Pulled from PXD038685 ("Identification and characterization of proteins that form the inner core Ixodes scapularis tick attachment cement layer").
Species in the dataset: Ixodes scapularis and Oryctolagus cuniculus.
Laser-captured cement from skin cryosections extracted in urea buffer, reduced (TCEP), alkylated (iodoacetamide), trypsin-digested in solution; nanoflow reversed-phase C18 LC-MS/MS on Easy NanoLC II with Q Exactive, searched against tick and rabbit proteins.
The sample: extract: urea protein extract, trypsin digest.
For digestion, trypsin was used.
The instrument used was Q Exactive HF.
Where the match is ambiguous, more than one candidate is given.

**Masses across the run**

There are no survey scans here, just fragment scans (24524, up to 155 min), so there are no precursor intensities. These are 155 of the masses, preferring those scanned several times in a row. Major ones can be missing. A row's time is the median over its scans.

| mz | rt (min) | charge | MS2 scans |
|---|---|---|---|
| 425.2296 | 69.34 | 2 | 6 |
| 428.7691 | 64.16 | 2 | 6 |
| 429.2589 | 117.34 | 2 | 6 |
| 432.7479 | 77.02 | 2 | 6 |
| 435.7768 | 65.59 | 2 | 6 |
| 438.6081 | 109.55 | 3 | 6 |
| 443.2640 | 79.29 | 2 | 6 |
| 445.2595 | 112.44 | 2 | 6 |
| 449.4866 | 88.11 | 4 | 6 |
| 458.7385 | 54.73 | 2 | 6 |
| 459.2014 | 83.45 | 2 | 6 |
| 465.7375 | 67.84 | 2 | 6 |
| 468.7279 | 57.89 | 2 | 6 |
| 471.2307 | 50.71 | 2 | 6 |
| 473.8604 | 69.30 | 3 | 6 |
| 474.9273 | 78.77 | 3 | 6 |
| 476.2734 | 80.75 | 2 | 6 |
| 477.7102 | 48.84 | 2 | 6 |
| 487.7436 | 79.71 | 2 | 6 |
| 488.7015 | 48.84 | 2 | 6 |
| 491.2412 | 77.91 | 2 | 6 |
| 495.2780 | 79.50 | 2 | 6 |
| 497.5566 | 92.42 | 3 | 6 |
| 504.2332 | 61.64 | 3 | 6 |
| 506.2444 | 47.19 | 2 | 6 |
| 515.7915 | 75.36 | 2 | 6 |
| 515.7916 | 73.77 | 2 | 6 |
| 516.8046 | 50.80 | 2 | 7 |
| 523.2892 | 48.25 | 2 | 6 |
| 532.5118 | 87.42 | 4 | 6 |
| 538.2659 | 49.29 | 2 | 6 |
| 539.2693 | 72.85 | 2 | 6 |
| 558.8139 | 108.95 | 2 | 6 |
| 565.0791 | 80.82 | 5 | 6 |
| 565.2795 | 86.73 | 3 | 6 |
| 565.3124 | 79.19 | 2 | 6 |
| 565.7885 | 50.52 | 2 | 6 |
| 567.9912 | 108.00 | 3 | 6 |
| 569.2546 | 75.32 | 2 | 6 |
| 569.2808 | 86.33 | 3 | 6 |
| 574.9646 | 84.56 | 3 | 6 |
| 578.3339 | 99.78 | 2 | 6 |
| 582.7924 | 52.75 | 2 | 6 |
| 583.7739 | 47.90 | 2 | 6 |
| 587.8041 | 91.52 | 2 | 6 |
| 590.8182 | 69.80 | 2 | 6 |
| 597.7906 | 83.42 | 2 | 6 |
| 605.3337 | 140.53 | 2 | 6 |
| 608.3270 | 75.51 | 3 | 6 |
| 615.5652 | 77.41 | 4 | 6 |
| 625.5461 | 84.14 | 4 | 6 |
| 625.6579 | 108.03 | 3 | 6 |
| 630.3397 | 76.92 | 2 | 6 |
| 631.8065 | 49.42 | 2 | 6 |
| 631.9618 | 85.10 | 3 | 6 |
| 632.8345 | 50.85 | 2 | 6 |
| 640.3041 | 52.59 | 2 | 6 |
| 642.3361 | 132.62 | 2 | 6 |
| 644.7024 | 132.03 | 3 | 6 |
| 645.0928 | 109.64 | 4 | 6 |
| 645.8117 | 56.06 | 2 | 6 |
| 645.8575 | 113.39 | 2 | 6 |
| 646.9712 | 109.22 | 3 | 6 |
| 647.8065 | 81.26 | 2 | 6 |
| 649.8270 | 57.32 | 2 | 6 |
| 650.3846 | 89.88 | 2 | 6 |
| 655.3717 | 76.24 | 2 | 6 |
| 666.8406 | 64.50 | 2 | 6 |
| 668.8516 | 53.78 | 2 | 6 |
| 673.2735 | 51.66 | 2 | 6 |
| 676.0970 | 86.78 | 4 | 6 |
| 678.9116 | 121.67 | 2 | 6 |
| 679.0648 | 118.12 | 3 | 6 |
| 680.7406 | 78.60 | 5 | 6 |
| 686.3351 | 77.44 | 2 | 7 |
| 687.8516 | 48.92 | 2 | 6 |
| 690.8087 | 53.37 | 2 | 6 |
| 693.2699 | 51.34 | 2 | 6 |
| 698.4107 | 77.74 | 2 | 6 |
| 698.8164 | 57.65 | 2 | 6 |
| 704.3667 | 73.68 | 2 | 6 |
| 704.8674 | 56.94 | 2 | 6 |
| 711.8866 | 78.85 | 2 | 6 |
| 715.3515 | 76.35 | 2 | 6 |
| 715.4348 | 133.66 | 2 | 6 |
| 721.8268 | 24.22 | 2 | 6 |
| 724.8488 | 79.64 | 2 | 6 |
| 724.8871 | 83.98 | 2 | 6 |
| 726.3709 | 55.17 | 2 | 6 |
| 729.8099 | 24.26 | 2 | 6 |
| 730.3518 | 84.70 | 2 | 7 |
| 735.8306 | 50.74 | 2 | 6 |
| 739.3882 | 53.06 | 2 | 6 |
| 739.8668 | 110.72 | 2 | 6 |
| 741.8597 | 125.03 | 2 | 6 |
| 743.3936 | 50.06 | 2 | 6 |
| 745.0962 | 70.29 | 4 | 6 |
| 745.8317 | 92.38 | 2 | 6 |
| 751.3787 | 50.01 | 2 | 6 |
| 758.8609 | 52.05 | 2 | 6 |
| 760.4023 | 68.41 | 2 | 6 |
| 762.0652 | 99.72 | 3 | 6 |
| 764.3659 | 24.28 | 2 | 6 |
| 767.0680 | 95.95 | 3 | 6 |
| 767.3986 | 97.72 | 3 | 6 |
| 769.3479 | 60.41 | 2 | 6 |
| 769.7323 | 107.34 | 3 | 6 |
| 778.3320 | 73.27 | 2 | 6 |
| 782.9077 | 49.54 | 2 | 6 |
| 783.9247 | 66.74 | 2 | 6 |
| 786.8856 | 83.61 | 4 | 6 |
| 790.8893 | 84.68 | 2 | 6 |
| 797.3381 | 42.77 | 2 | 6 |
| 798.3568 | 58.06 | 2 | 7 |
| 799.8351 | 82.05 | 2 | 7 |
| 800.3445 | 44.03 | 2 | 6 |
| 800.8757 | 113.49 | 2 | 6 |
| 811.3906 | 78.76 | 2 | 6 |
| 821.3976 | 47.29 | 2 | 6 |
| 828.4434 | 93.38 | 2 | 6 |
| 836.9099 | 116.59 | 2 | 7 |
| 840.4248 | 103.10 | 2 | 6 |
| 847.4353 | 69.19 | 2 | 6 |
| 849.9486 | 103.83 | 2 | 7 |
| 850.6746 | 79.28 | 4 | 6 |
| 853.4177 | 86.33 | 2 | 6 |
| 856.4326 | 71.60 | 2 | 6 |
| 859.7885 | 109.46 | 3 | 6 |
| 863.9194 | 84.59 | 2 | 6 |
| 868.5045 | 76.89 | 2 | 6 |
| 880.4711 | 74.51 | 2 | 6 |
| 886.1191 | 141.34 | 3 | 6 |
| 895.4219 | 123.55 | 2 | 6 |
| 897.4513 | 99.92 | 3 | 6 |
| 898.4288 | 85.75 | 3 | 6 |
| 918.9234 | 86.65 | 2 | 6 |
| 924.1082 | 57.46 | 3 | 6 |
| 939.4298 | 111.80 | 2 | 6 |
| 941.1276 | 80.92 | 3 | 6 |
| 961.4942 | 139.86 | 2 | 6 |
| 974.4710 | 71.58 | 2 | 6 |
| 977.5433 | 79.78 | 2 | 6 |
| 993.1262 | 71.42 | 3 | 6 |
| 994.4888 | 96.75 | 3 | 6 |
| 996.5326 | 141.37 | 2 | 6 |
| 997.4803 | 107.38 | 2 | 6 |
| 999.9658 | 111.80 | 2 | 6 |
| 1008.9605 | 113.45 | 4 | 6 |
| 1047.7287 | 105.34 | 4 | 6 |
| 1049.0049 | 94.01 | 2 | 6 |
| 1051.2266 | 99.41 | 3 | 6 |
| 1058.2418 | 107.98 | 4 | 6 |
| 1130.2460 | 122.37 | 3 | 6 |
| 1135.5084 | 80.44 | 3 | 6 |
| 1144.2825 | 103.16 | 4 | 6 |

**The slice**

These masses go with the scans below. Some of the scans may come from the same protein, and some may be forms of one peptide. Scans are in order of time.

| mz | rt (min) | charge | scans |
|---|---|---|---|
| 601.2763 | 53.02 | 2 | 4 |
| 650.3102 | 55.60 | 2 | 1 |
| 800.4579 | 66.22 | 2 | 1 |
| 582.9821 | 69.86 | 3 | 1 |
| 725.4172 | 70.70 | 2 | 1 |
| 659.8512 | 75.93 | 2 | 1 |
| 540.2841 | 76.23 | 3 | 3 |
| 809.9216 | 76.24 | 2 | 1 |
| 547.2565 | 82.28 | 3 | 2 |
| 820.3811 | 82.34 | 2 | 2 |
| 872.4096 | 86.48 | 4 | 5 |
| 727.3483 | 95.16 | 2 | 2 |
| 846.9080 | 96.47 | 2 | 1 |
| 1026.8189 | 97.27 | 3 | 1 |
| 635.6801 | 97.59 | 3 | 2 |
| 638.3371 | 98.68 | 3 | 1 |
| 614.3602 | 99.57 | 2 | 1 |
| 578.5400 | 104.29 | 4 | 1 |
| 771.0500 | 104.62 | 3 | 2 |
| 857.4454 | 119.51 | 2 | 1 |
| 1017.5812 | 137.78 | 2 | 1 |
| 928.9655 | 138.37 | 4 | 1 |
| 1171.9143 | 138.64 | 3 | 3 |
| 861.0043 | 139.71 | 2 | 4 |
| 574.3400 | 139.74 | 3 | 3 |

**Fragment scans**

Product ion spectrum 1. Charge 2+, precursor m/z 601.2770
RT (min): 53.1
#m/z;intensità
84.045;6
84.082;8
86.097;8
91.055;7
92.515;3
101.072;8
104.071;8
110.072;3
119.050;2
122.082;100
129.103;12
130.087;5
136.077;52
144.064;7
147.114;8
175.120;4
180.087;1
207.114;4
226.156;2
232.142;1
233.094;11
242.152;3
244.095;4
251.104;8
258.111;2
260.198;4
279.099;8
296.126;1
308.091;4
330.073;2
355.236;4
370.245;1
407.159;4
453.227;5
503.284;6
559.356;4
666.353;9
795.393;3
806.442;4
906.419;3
Best hit: EYNEYENIK
Est. probability: 99%
What each peak is: 84.045: imm. E-H2O, 84.082: imm. K-NH3, 86.097: imm. L/I, 129.103: y1-H2O, 130.087: y1-NH3, 136.077: imm. Y, 147.114: y1, 260.198: y2, 407.159: b3, 503.284: y4, 666.353: y5, 795.393: y6

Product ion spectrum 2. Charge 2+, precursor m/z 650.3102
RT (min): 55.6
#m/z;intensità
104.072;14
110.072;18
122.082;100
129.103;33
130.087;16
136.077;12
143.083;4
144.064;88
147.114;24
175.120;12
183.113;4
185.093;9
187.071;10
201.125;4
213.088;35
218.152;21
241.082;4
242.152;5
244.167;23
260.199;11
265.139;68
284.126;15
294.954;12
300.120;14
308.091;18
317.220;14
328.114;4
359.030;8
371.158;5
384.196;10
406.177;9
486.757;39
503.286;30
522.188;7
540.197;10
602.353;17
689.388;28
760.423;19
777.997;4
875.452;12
Best hit: [Gln->pyro-Glu]-QESPDASVGEVAK
Est. probability: 99%
What each peak is: 129.103: y1-H2O, 130.087: y1-NH3, 147.114: y1, 201.125: y2-NH3, 213.088: a2, 218.152: y2, 241.082: b2, 284.126: internal-PDA, 300.120: a3, 317.220: y3, 328.114: b3, 371.158: internal-SPDA, 486.757: y10^2, 503.286: y5, 522.188: b5-H2O, 540.197: b5, 602.353: y6, 689.388: y7, 760.423: y8, 875.452: y9

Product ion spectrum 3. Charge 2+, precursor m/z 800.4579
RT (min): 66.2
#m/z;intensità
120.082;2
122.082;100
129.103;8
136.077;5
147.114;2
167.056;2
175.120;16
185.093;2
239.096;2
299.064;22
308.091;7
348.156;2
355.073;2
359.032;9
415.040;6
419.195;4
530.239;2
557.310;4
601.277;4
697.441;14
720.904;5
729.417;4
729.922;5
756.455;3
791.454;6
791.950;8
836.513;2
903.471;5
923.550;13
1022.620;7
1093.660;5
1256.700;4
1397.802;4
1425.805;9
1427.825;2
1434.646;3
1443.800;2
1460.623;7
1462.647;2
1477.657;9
Best hit: no confident match

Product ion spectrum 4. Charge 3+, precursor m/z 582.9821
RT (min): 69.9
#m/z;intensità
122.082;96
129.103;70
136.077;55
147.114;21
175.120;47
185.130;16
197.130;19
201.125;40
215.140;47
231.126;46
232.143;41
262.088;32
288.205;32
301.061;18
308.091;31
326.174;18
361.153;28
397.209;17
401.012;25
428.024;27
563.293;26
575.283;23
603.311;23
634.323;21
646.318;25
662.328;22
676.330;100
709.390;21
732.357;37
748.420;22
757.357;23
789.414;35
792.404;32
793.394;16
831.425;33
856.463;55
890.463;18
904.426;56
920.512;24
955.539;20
Best hit: KHPSENVVFAEFSKK
Est. probability: 90%
What each peak is: 129.103: y1-H2O, 147.114: y1, 709.390: y6, 792.404: b7, 856.463: y7, 955.539: y8

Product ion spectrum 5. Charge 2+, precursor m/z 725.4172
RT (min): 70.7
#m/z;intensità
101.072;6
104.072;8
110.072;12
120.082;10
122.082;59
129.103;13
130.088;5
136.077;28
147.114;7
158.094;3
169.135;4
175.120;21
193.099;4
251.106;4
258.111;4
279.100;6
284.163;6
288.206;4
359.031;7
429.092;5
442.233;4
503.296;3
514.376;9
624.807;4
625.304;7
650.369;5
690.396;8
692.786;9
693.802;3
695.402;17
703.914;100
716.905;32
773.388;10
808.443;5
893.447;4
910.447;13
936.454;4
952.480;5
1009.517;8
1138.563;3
Best hit: [Carbamyl]-RYQKSTELLIR
Est. probability: 30%
Next best: RYQK[Carbamyl]STELLIR, probability 10%
The peaks do not settle the modification site.
What each peak is for the first candidate: 101.072: imm. Q, 136.077: imm. Y, 158.094: y1-NH3, 175.120: y1, 288.206: y2, 514.376: y4, 716.905: precursor-NH3^2, 936.454: b7

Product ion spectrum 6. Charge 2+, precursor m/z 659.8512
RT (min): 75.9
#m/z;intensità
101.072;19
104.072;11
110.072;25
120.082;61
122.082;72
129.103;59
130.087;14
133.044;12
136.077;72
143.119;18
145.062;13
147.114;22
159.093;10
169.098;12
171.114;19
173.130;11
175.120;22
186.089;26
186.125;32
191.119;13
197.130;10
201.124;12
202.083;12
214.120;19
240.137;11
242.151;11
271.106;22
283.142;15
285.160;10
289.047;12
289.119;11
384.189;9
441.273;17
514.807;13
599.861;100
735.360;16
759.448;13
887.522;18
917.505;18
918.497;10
Best hit: SGGSITVNLEDVK
Est. probability: 90%
What each peak is: 129.103: y1-H2O, 130.087: y1-NH3, 145.062: b2, 147.114: y1, 202.083: b3, 271.106: b4-H2O, 289.119: b4, 384.189: b5-H2O, 917.505: y8

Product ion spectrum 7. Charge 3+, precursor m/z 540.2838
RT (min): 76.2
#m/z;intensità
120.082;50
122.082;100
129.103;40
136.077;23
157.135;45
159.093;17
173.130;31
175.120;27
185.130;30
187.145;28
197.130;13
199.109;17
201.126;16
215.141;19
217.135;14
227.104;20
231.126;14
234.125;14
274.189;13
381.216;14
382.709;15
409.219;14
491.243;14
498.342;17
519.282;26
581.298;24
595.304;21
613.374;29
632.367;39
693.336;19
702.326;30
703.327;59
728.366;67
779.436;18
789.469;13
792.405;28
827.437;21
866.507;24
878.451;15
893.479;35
Compared with scan 4, this peptide measures about 128.09 Da lighter. Shared peaks include that scan's b7. Shifted by that mass: scan 4's y6 to 581.298 (y5 here), y7 to 728.366 (y6 here), y8 to 827.437 (y7 here).
Best hit: KHPSENVVFAEFSK
Est. probability: 90%
What each peak is: 120.082: imm. F, 129.103: y1-H2O, 381.216: y3, 581.298: y5, 693.336: b6, 728.366: y6, 792.405: b7, 827.437: y7

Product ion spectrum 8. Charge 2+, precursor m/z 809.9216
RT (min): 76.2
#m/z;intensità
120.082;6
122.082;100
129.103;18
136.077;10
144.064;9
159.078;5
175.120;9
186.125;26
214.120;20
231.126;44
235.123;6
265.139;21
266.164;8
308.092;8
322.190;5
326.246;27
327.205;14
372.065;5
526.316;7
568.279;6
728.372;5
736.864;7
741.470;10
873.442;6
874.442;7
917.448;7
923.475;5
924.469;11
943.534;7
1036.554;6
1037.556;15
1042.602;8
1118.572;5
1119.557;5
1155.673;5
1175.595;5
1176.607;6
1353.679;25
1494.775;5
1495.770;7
Best hit: KHPSENVVFAEFSK
Est. probability: 60%
What each peak is: 120.082: imm. F, 129.103: y1-H2O, 266.164: b2, 728.372: y6, 736.864: b13^2, 873.442: b8-H2O, 874.442: b8-NH3, 1353.679: y12

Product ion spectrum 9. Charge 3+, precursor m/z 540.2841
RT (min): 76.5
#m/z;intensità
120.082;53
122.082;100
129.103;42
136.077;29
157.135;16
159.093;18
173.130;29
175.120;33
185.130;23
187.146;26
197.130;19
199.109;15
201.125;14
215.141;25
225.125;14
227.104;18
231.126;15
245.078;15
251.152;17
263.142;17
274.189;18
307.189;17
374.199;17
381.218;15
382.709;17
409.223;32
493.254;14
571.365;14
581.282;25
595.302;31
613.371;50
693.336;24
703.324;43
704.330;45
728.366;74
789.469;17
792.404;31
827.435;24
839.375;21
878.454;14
The same precursor as scan 7 and at about the same time. The peaks in common include scan 7's b6, b7, y3, y6 and y7.
Best hit: KHPSENVVFAEFSK
Est. probability: 90%
What each peak is: 120.082: imm. F, 129.103: y1-H2O, 381.218: y3, 693.336: b6, 728.366: y6, 792.404: b7, 827.435: y7

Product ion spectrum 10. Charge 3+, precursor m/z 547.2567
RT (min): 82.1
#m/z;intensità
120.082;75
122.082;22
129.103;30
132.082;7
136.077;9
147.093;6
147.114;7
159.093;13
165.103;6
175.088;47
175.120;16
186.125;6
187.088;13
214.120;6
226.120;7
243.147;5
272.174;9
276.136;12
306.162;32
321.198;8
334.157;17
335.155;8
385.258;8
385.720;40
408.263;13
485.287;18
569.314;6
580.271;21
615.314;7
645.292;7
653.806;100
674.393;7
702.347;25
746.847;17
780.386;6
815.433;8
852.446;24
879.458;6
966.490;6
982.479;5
Best hit: FWFC[Carbamidomethyl]NDERPNVR
Est. probability: 99%
What each peak is: 120.082: imm. F, 159.093: imm. W, 175.120: y1, 186.125: internal-NV-CO, 214.120: internal-NV, 243.147: y4^2, 306.162: a2, 321.198: y5^2, 334.157: b2, 385.720: y6^2, 485.287: y4, 580.271: y9^2, 645.292: y10-NH3^2, 653.806: y10^2, 746.847: y11^2, 982.479: y8-NH3

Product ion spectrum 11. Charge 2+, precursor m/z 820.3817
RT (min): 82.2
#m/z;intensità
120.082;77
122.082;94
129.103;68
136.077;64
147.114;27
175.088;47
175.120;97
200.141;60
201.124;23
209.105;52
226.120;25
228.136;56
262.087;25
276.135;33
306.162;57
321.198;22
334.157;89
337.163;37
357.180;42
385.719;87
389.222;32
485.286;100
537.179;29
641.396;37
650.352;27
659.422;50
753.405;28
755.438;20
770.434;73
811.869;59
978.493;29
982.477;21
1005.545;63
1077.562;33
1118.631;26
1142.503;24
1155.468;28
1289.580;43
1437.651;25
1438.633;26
The same neutral mass as scan 10, in a different charge state and at about the same time. The peaks in common include scan 10's b2, y1, y4 and y6^2.
Best hit: FWFC[Carbamidomethyl]NDERPNVR
Est. probability: 90%
What each peak is: 120.082: imm. F, 175.120: y1, 306.162: a2, 334.157: b2, 385.719: y6^2, 485.286: y4, 537.179: internal-FC[Carbamidomethyl]ND, 753.405: y6-NH3, 770.434: y6, 811.869: precursor-NH3^2, 982.477: y8-NH3, 1142.503: y9-NH3, 1155.468: b8, 1289.580: y10-NH3

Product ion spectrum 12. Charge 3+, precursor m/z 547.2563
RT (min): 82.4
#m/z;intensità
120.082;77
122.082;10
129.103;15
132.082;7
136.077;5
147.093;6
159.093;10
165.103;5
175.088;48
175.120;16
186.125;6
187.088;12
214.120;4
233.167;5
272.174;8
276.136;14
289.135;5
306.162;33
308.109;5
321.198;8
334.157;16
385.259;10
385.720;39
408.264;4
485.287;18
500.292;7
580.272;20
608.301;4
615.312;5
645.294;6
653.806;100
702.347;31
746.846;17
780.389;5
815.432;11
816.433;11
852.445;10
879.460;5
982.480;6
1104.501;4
Same precursor as scan 10 and at about the same time. Recurring here: that scan's b2, y1, y4, y5^2, y6^2, y9^2, y10^2 and y11^2.
Best hit: FWFC[Carbamidomethyl]NDERPNVR
Est. probability: 99%
What each peak is: 120.082: imm. F, 159.093: imm. W, 175.120: y1, 186.125: internal-NV-CO, 214.120: internal-NV, 306.162: a2, 308.109: internal-FC[Carbamidomethyl], 321.198: y5^2, 334.157: b2, 385.720: y6^2, 485.287: y4, 580.272: y9^2, 645.294: y10-NH3^2, 653.806: y10^2, 746.846: y11^2, 982.480: y8-NH3

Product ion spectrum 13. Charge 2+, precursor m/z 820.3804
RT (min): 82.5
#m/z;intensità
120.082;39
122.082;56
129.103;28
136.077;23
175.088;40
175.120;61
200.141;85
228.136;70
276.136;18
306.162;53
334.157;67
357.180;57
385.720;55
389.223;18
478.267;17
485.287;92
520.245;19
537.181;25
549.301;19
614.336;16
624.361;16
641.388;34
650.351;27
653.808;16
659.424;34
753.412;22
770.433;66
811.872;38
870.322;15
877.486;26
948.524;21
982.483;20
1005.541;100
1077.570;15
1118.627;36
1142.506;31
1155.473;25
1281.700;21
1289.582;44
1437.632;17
Same neutral mass as scan 12, in a different charge state and at about the same time. Recurring here: that scan's b2, y1, y4, y6^2 and y10^2.
Best hit: FWFC[Carbamidomethyl]NDERPNVR
Est. probability: 90%
What each peak is: 120.082: imm. F, 175.120: y1, 306.162: a2, 334.157: b2, 385.720: y6^2, 485.287: y4, 537.181: internal-FC[Carbamidomethyl]ND, 624.361: y5-NH3, 641.388: y5, 653.808: y10^2, 753.412: y6-NH3, 770.433: y6, 811.872: precursor-NH3^2, 870.322: b6, 982.483: y8-NH3, 1142.506: y9-NH3, 1155.473: b8, 1289.582: y10-NH3

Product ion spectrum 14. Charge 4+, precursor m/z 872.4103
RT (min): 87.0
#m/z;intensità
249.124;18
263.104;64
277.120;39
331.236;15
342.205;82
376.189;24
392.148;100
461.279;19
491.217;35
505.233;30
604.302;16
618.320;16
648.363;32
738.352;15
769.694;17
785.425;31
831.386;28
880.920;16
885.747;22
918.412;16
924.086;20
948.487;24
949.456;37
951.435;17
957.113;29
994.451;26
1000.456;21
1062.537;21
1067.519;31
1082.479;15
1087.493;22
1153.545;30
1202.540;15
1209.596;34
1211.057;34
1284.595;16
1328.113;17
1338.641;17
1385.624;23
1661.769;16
Best hit: no reliable match

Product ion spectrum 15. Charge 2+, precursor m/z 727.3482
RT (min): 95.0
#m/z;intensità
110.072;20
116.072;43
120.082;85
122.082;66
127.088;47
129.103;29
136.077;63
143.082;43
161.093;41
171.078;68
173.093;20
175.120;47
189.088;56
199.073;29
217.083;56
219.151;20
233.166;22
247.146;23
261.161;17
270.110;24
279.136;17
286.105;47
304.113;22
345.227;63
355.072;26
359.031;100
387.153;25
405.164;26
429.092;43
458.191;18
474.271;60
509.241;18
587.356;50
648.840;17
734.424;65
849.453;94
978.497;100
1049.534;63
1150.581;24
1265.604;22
Best hit: STDTAEDFIEGLR
Est. probability: 99%
What each peak is: 120.082: imm. F, 161.093: a2, 171.078: b2-H2O, 173.093: internal-TA, 175.120: y1, 189.088: b2, 199.073: internal-TD-H2O, 217.083: internal-TD, 233.166: internal-FI-CO, 261.161: internal-FI, 286.105: b3-H2O, 304.113: b3, 345.227: y3, 387.153: b4-H2O, 405.164: b4, 458.191: b5-H2O, 474.271: y4, 587.356: y5, 734.424: y6, 849.453: y7, 978.497: y8, 1049.534: y9, 1150.581: y10, 1265.604: y11

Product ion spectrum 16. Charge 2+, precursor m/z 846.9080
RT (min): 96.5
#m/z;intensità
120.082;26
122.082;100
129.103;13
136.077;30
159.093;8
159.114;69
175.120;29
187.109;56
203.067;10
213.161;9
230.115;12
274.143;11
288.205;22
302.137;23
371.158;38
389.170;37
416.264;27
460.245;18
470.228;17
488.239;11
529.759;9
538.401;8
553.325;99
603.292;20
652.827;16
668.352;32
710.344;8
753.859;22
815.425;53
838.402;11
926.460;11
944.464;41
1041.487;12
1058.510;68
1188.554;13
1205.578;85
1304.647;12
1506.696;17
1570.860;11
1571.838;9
Best hit: SVSDVFNEFDHQLR
Est. probability: 99%
What each peak is: 120.082: imm. F, 159.114: a2, 175.120: y1, 187.109: b2, 203.067: internal-SD, 274.143: b3, 288.205: y2, 302.137: internal-VSD, 371.158: b4-H2O, 389.170: b4, 416.264: y3, 460.245: a5, 470.228: b5-H2O, 488.239: b5, 529.759: y8^2, 553.325: y4, 603.292: y9^2, 652.827: y10^2, 668.352: y5, 710.344: y11^2, 753.859: y12^2, 815.425: y6, 838.402: precursor-NH3^2, 926.460: y7-H2O, 944.464: y7, 1041.487: y8-NH3, 1058.510: y8, 1188.554: y9-NH3, 1205.578: y9, 1304.647: y10, 1506.696: y12

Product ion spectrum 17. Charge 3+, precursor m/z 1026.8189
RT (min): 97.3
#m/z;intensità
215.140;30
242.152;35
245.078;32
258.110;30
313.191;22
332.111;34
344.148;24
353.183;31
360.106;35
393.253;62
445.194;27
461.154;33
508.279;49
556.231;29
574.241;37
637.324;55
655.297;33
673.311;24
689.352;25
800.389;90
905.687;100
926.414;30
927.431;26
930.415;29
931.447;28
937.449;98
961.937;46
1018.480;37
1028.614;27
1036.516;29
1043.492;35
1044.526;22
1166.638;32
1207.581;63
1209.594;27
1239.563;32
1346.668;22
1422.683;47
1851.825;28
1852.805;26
Best hit: LTDDEVEQLLAGQEDSQGNVHYEDFVK
Est. probability: 99%
What each peak is: 215.140: b2, 242.152: internal-QL, 245.078: internal-DE, 258.110: internal-EQ, 332.111: internal-TDD, 344.148: internal-DEV, 360.106: internal-DDE, 393.253: y3, 445.194: b4, 461.154: internal-TDDE, 508.279: y4, 556.231: b5-H2O, 574.241: b5, 637.324: y5, 655.297: b6-H2O, 673.311: b6, 800.389: y6, 926.414: y16^2, 930.415: b8, 937.449: y7, 961.937: y17^2, 1018.480: y18^2, 1036.516: y8, 1043.492: b9, 1207.581: y10, 1209.594: b11-H2O, 1422.683: y12, 1851.825: y16

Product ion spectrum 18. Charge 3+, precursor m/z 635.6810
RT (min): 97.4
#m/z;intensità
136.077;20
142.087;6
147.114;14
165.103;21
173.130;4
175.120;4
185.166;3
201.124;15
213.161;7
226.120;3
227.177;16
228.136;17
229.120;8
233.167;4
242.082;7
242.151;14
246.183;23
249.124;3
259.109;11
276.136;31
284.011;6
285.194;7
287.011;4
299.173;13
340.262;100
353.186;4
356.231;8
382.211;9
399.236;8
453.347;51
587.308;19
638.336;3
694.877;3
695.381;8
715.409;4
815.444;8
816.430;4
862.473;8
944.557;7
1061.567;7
Best hit: FQLQLDVAQFKPEDVK
Est. probability: 99%
What each peak is: 147.114: y1, 246.183: y2, 259.109: b2-NH3, 276.136: b2, 299.173: internal-VAQ, 587.308: y5, 638.336: y11^2, 694.877: y12^2, 715.409: y6, 815.444: y14^2, 862.473: y7, 1061.567: y9

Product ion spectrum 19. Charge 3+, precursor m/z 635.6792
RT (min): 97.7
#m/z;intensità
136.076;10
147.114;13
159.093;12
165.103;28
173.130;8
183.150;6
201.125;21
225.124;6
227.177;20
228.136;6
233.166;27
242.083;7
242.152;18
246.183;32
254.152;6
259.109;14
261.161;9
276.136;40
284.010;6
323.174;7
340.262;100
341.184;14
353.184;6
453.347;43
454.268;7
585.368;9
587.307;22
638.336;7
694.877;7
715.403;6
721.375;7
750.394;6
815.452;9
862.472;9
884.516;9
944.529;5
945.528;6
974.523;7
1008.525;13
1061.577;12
Same precursor as scan 18 and at about the same time. Recurring here: scan 18's y2, y5, y6, y7, y9, y11^2, y12^2 and y14^2.
Best hit: FQLQLDVAQFKPEDVK
Est. probability: 99%
What each peak is: 147.114: y1, 246.183: y2, 259.109: b2-NH3, 276.136: b2, 587.307: y5, 638.336: y11^2, 694.877: y12^2, 715.403: y6, 750.394: y13-NH3^2, 815.452: y14^2, 862.472: y7, 1061.577: y9

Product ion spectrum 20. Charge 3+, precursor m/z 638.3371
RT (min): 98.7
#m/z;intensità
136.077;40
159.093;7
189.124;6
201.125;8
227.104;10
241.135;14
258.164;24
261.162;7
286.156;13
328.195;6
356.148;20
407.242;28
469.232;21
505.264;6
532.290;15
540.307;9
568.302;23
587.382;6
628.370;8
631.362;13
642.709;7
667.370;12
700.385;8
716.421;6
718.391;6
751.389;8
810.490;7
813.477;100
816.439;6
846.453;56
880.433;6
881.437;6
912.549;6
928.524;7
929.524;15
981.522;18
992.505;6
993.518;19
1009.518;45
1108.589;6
Best hit: unidentified

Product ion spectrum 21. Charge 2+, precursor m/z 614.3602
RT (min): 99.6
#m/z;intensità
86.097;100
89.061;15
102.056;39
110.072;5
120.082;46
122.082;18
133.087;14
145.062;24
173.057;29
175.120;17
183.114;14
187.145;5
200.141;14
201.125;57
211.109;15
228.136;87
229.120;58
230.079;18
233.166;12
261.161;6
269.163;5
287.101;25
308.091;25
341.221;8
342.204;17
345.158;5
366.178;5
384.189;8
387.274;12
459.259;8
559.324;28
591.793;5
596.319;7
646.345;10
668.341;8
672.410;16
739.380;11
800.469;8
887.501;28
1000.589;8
Best hit: INISQLGDVLR
Est. probability: 99%
What each peak is: 86.097: imm. L/I, 145.062: internal-GD-CO, 173.057: internal-GD, 175.120: y1, 183.114: internal-IS-H2O, 200.141: a2, 201.125: internal-IS, 211.109: b2-NH3, 228.136: b2, 341.221: b3, 387.274: y3, 559.324: y5, 672.410: y6, 800.469: y7, 887.501: y8, 1000.589: y9

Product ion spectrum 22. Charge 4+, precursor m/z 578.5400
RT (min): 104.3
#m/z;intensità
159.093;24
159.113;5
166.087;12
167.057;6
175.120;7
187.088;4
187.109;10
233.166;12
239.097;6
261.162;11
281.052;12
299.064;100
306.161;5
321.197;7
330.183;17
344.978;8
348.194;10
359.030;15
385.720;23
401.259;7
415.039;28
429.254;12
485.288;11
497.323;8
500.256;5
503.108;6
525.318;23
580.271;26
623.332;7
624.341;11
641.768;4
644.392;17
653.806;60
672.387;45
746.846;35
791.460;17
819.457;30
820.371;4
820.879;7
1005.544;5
Compared with scan 11, this peptide measures about 671.38 Da heavier. Recurring here: that scan's y1, y4 and y6^2. Shifted by that mass: scan 11's b2 to 1005.544 (b8 here).
Best hit: RPLSAFFWFC[Carbamidomethyl]NDERPNVR
Est. probability: 99%
What each peak is: 159.093: imm. W, 175.120: y1, 321.197: y5^2, 385.720: y6^2, 485.288: y4, 497.323: a5, 500.256: y8^2, 525.318: b5, 580.271: y9^2, 644.392: a6, 653.806: y10^2, 672.387: b6, 746.846: y11^2, 791.460: a7, 819.457: b7, 1005.544: b8

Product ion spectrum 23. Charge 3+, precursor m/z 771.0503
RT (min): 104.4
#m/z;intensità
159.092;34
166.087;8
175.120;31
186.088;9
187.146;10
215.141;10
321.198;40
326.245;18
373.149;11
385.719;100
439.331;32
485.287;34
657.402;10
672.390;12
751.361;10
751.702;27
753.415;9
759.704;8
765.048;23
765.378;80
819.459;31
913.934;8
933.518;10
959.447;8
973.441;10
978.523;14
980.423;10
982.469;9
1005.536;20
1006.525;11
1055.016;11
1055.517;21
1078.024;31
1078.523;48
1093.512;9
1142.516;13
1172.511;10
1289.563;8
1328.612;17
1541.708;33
Same neutral mass as scan 22, in a different charge state and at about the same time. Recurring here: that scan's b6, b7, b8, y1, y4, y5^2 and y6^2.
Best hit: RPLSAFFWFC[Carbamidomethyl]NDERPNVR
Est. probability: 90%
What each peak is: 159.092: imm. W, 175.120: y1, 321.198: y5^2, 385.719: y6^2, 485.287: y4, 672.390: b6, 753.415: y6-NH3, 765.048: precursor-H2O^3, 765.378: precursor-NH3^3, 819.459: b7, 913.934: b14^2, 982.469: y8-NH3, 1005.536: b8, 1078.024: y17^2, 1078.523: y17^2 M+1, 1142.516: y9-NH3, 1289.563: y10-NH3, 1541.708: b12

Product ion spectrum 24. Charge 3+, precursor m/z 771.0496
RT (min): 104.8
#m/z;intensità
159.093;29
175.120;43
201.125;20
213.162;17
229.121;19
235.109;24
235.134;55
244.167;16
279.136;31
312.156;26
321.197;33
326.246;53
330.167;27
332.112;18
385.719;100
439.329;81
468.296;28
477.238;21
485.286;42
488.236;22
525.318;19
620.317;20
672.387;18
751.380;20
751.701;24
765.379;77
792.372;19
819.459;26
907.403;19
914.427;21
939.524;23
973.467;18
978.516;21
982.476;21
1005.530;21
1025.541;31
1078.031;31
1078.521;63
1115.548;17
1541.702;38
Same precursor as scan 23 and at about the same time. The peaks in common include that scan's b7, b8, b12, y1, y4, y5^2, y6^2 and y17^2.
Best hit: RPLSAFFWFC[Carbamidomethyl]NDERPNVR
Est. probability: 99%
What each peak is: 159.093: imm. W, 175.120: y1, 321.197: y5^2, 385.719: y6^2, 485.286: y4, 525.318: b5, 672.387: b6, 765.379: precursor-NH3^3, 819.459: b7, 982.476: y8-NH3, 1005.530: b8, 1078.031: y17^2, 1541.702: b12

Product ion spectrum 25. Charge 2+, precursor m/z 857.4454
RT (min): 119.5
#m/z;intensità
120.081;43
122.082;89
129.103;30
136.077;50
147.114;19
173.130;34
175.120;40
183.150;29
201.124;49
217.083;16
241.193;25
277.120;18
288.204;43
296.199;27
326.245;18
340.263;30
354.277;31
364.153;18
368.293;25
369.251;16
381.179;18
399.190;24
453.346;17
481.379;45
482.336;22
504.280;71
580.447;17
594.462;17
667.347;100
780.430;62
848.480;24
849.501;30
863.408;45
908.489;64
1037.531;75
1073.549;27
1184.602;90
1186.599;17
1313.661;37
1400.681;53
Best hit: LSLSEFEQLYSELR
Est. probability: 99%
What each peak is: 120.081: imm. F, 136.077: imm. Y, 173.130: a2, 175.120: y1, 201.124: b2, 217.083: internal-SE, 277.120: internal-EF, 288.204: y2, 296.199: b3-H2O, 364.153: internal-SEF, 504.280: y4, 667.347: y5, 780.430: y6, 908.489: y7, 1037.531: y8, 1184.602: y9, 1400.681: y11

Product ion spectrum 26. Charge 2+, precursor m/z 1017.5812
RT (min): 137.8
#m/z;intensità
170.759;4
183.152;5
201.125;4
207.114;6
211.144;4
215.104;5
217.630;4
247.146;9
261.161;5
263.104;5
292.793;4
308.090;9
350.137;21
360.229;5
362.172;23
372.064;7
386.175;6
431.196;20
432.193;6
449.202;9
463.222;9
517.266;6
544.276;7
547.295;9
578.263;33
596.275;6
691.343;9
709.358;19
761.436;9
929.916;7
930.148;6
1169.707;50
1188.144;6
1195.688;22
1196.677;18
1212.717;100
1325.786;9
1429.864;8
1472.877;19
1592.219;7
Best hit: ISFDVFLPILQTISK[Carbamyl]NR
Est. probability: 40%
What each peak is: 183.152: internal-LP-CO, 201.125: b2, 211.144: internal-LP, 215.104: internal-DV, 247.146: internal-VF, 261.161: internal-FL, 263.104: internal-FD, 350.137: internal-SFD, 360.229: internal-VFL, 362.172: internal-FDV, 463.222: b4, 544.276: b5-H2O, 547.295: y4, 691.343: b6-H2O, 709.358: b6, 761.436: y6, 1195.688: y10-NH3, 1212.717: y10, 1325.786: y11, 1472.877: y12

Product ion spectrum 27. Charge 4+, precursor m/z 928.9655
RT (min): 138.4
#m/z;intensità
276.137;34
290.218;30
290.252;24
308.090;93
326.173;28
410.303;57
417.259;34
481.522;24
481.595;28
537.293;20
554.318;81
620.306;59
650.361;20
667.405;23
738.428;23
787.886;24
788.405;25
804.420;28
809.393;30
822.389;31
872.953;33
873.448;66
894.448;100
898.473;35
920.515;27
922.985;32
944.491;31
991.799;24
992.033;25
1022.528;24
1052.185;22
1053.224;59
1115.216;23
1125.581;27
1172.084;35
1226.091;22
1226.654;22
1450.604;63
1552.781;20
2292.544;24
Best hit: FQSSAVMALQEASEAYLVGLFEDTNLC[Carbamidomethyl]AIHAK[Carbamyl]R
Est. probability: 40%
What each peak is: 276.137: b2, 417.259: y3, 537.293: y4-NH3, 554.318: y4, 620.306: b6, 667.405: y5, 788.405: y20^3, 809.393: y13^2, 822.389: b8, 894.448: y15^2, 898.473: y7, 1226.654: y10

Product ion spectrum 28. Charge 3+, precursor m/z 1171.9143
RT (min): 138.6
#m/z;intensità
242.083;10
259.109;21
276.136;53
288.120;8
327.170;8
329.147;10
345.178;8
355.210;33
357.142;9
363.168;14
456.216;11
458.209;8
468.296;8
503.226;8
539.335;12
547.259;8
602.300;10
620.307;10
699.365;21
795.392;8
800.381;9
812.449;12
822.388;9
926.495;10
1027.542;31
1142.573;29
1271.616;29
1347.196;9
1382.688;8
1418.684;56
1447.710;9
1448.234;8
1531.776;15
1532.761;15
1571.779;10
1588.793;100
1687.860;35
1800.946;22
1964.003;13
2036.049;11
Best hit: FQSSAVMALQEASEAYLVGLFEDTNLC[Carbamidomethyl]AIHAK
Est. probability: 99%
What each peak is: 259.109: b2-NH3, 276.136: b2, 288.120: internal-EAS, 329.147: internal-QEA, 345.178: internal-SSAV, 355.210: y3, 363.168: b3, 468.296: y4, 503.226: b5-H2O, 539.335: y5, 602.300: b6-H2O, 620.307: b6, 699.365: y6, 812.449: y7, 822.388: b8, 926.495: y8, 1027.542: y9, 1142.573: y10, 1271.616: y11, 1418.684: y12, 1447.710: y26^2, 1531.776: y13, 1532.761: y28^2, 1588.793: y14, 1687.860: y15, 1800.946: y16, 1964.003: y17

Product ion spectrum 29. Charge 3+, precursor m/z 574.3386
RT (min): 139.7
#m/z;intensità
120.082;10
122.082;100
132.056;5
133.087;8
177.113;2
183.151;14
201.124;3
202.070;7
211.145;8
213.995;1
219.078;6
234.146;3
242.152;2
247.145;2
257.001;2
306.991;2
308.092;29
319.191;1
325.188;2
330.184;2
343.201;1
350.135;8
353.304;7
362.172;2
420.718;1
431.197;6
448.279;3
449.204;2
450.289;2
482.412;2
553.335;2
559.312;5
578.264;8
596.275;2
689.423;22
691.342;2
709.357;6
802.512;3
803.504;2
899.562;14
Best hit: ISFDVFLPILQTISK
Est. probability: 99%
What each peak is: 120.082: imm. F, 201.124: b2, 234.146: y2, 325.188: internal-LQT-H2O, 330.184: b3-H2O, 343.201: internal-LQT, 350.135: internal-SFD, 362.172: internal-FDV, 448.279: y4, 449.204: internal-SFDV, 450.289: y8^2, 553.335: internal-PILQT, 559.312: y5-NH3, 689.423: y6, 709.357: b6, 802.512: y7, 899.562: y8

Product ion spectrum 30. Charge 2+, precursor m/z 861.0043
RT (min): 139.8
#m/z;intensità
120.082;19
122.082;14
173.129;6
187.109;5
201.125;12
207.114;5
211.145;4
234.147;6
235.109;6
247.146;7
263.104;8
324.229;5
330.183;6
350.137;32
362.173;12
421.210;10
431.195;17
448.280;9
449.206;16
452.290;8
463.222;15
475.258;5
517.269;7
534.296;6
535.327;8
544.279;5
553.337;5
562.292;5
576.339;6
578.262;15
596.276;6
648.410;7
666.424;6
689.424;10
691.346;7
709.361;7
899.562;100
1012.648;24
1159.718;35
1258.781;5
The same neutral mass as scan 29, at another charge and at about the same time. Recurring here: that scan's b2, b6, y2, y4, y6 and y8.
Best hit: ISFDVFLPILQTISK
Est. probability: 99%
What each peak is: 120.082: imm. F, 173.129: a2, 201.125: b2, 207.114: internal-SF-CO, 211.145: internal-LP, 234.147: y2, 235.109: internal-SF, 247.146: internal-VF, 263.104: internal-FD, 324.229: internal-LPI, 330.183: b3-H2O, 350.137: internal-SFD, 362.173: internal-FDV, 448.280: y4, 449.206: internal-SFDV, 452.290: internal-PILQ, 463.222: b4, 475.258: internal-DVFL, 534.296: a5, 544.279: b5-H2O, 553.337: internal-PILQT, 562.292: b5, 576.339: y5, 666.424: internal-PILQTI, 689.424: y6, 691.346: b6-H2O, 709.361: b6, 899.562: y8, 1012.648: y9, 1159.718: y10, 1258.781: y11

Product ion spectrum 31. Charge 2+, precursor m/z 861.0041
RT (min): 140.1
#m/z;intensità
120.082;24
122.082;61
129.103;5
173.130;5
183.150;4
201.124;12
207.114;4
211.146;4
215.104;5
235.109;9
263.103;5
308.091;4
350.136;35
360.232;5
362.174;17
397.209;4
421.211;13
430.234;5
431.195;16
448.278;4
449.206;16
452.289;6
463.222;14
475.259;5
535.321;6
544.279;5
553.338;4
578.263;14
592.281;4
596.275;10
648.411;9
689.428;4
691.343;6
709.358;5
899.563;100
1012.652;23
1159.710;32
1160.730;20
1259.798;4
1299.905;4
The same neutral mass as scan 29, at another charge and at about the same time. Recurring here: that scan's b2, b6, y4, y6 and y8.
Best hit: ISFDVFLPILQTISK
Est. probability: 99%
What each peak is: 120.082: imm. F, 129.103: y1-H2O, 173.130: a2, 183.150: internal-LP-CO, 201.124: b2, 207.114: internal-SF-CO, 211.146: internal-LP, 215.104: internal-DV, 235.109: internal-SF, 263.103: internal-FD, 350.136: internal-SFD, 360.232: internal-VFL, 362.174: internal-FDV, 430.234: internal-QTIS, 448.278: y4, 449.206: internal-SFDV, 452.289: internal-PILQ, 463.222: b4, 475.259: internal-DVFL, 544.279: b5-H2O, 553.338: internal-PILQT, 689.428: y6, 691.343: b6-H2O, 709.358: b6, 899.563: y8, 1012.652: y9, 1159.710: y10

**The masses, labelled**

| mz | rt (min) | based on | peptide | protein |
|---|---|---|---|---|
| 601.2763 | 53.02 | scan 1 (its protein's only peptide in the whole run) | EYNEYENIK | IKZF3 (rests on one peptide) |
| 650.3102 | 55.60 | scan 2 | [Gln->pyro-Glu]-QESPDASVGEVAK | DNA-binding protein, putative (B7P950) |
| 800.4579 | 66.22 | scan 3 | not assigned | - |
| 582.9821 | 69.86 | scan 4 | KHPSENVVFAEFSKK | DNA-binding protein, putative (B7P950) |
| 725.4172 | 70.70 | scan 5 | [Carbamyl]-RYQKSTELLIR (only a guess) | H3-3A, if the peptide is right |
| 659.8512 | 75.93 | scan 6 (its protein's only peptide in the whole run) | SGGSITVNLEDVK | Dihydrolipoyl dehydrogenase (A0A4D5RWF0) (rests on one peptide) |
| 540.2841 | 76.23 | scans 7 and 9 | KHPSENVVFAEFSK | DNA-binding protein, putative (B7P950) |
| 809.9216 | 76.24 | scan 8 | KHPSENVVFAEFSK (uncertain) | DNA-binding protein, putative (B7P950), if the peptide is right |
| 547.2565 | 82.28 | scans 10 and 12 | FWFC[Carbamidomethyl]NDERPNVR | DNA-binding protein, putative (B7P950) |
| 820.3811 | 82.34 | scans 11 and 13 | FWFC[Carbamidomethyl]NDERPNVR | DNA-binding protein, putative (B7P950) |
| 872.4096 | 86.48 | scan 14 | not assigned | - |
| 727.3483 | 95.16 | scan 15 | STDTAEDFIEGLR | Nonmuscle myosin essential light chain (B7P558) |
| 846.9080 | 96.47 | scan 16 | SVSDVFNEFDHQLR | Putative small heat shock protein ii (A0A4D5RLA9) |
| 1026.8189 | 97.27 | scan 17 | LTDDEVEQLLAGQEDSQGNVHYEDFVK | Nonmuscle myosin essential light chain (B7P558) |
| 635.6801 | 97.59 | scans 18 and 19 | FQLQLDVAQFKPEDVK | Putative small heat shock protein ii (A0A4D5RLA9) |
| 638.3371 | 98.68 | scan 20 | not assigned | - |
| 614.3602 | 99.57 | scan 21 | INISQLGDVLR | Nonmuscle myosin essential light chain (B7P558) |
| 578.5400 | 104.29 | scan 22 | RPLSAFFWFC[Carbamidomethyl]NDERPNVR | DNA-binding protein, putative (B7P950) |
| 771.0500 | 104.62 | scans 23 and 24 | RPLSAFFWFC[Carbamidomethyl]NDERPNVR | DNA-binding protein, putative (B7P950) |
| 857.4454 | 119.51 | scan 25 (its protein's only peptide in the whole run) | LSLSEFEQLYSELR | 65-kDa macrophage protein, putative (B7QBZ0) (rests on one peptide) |
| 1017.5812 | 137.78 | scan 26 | ISFDVFLPILQTISK[Carbamyl]NR (only a guess) | Nonmuscle myosin essential light chain (B7P558), if the peptide is right |
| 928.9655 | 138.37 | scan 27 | FQSSAVMALQEASEAYLVGLFEDTNLC[Carbamidomethyl]AIHAK[Carbamyl]R (only a guess) | a variant or close relative of H3-3A, if the peptide is right |
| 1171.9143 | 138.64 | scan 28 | FQSSAVMALQEASEAYLVGLFEDTNLC[Carbamidomethyl]AIHAK | a variant or close relative of H3-3A |
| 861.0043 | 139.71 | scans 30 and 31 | ISFDVFLPILQTISK | Nonmuscle myosin essential light chain (B7P558) |
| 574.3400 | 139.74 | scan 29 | ISFDVFLPILQTISK | Nonmuscle myosin essential light chain (B7P558) |

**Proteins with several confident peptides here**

- Scans 2, 4, 7, 9, 10, 11, 12, 13, 22, 23 and 24: 5 peptides of DNA-binding protein, putative (IscW_ISCW017350, B7P950). These scans cover residues 28-42 and 98-128 of its 207 residues. Scan 8 may belong here too.
- Scans 15, 17, 21, 29, 30 and 31: 4 peptides of Nonmuscle myosin essential light chain (8024768, B7P558). These scans cover residues 27-37, 61-75, 78-90 and 116-142 of its 147 residues. Scan 26 may belong here too.
- Scans 16, 18 and 19: 2 peptides of Putative small heat shock protein ii (A0A4D5RLA9). These scans cover residues 34-47 and 88-103 of its 187 residues.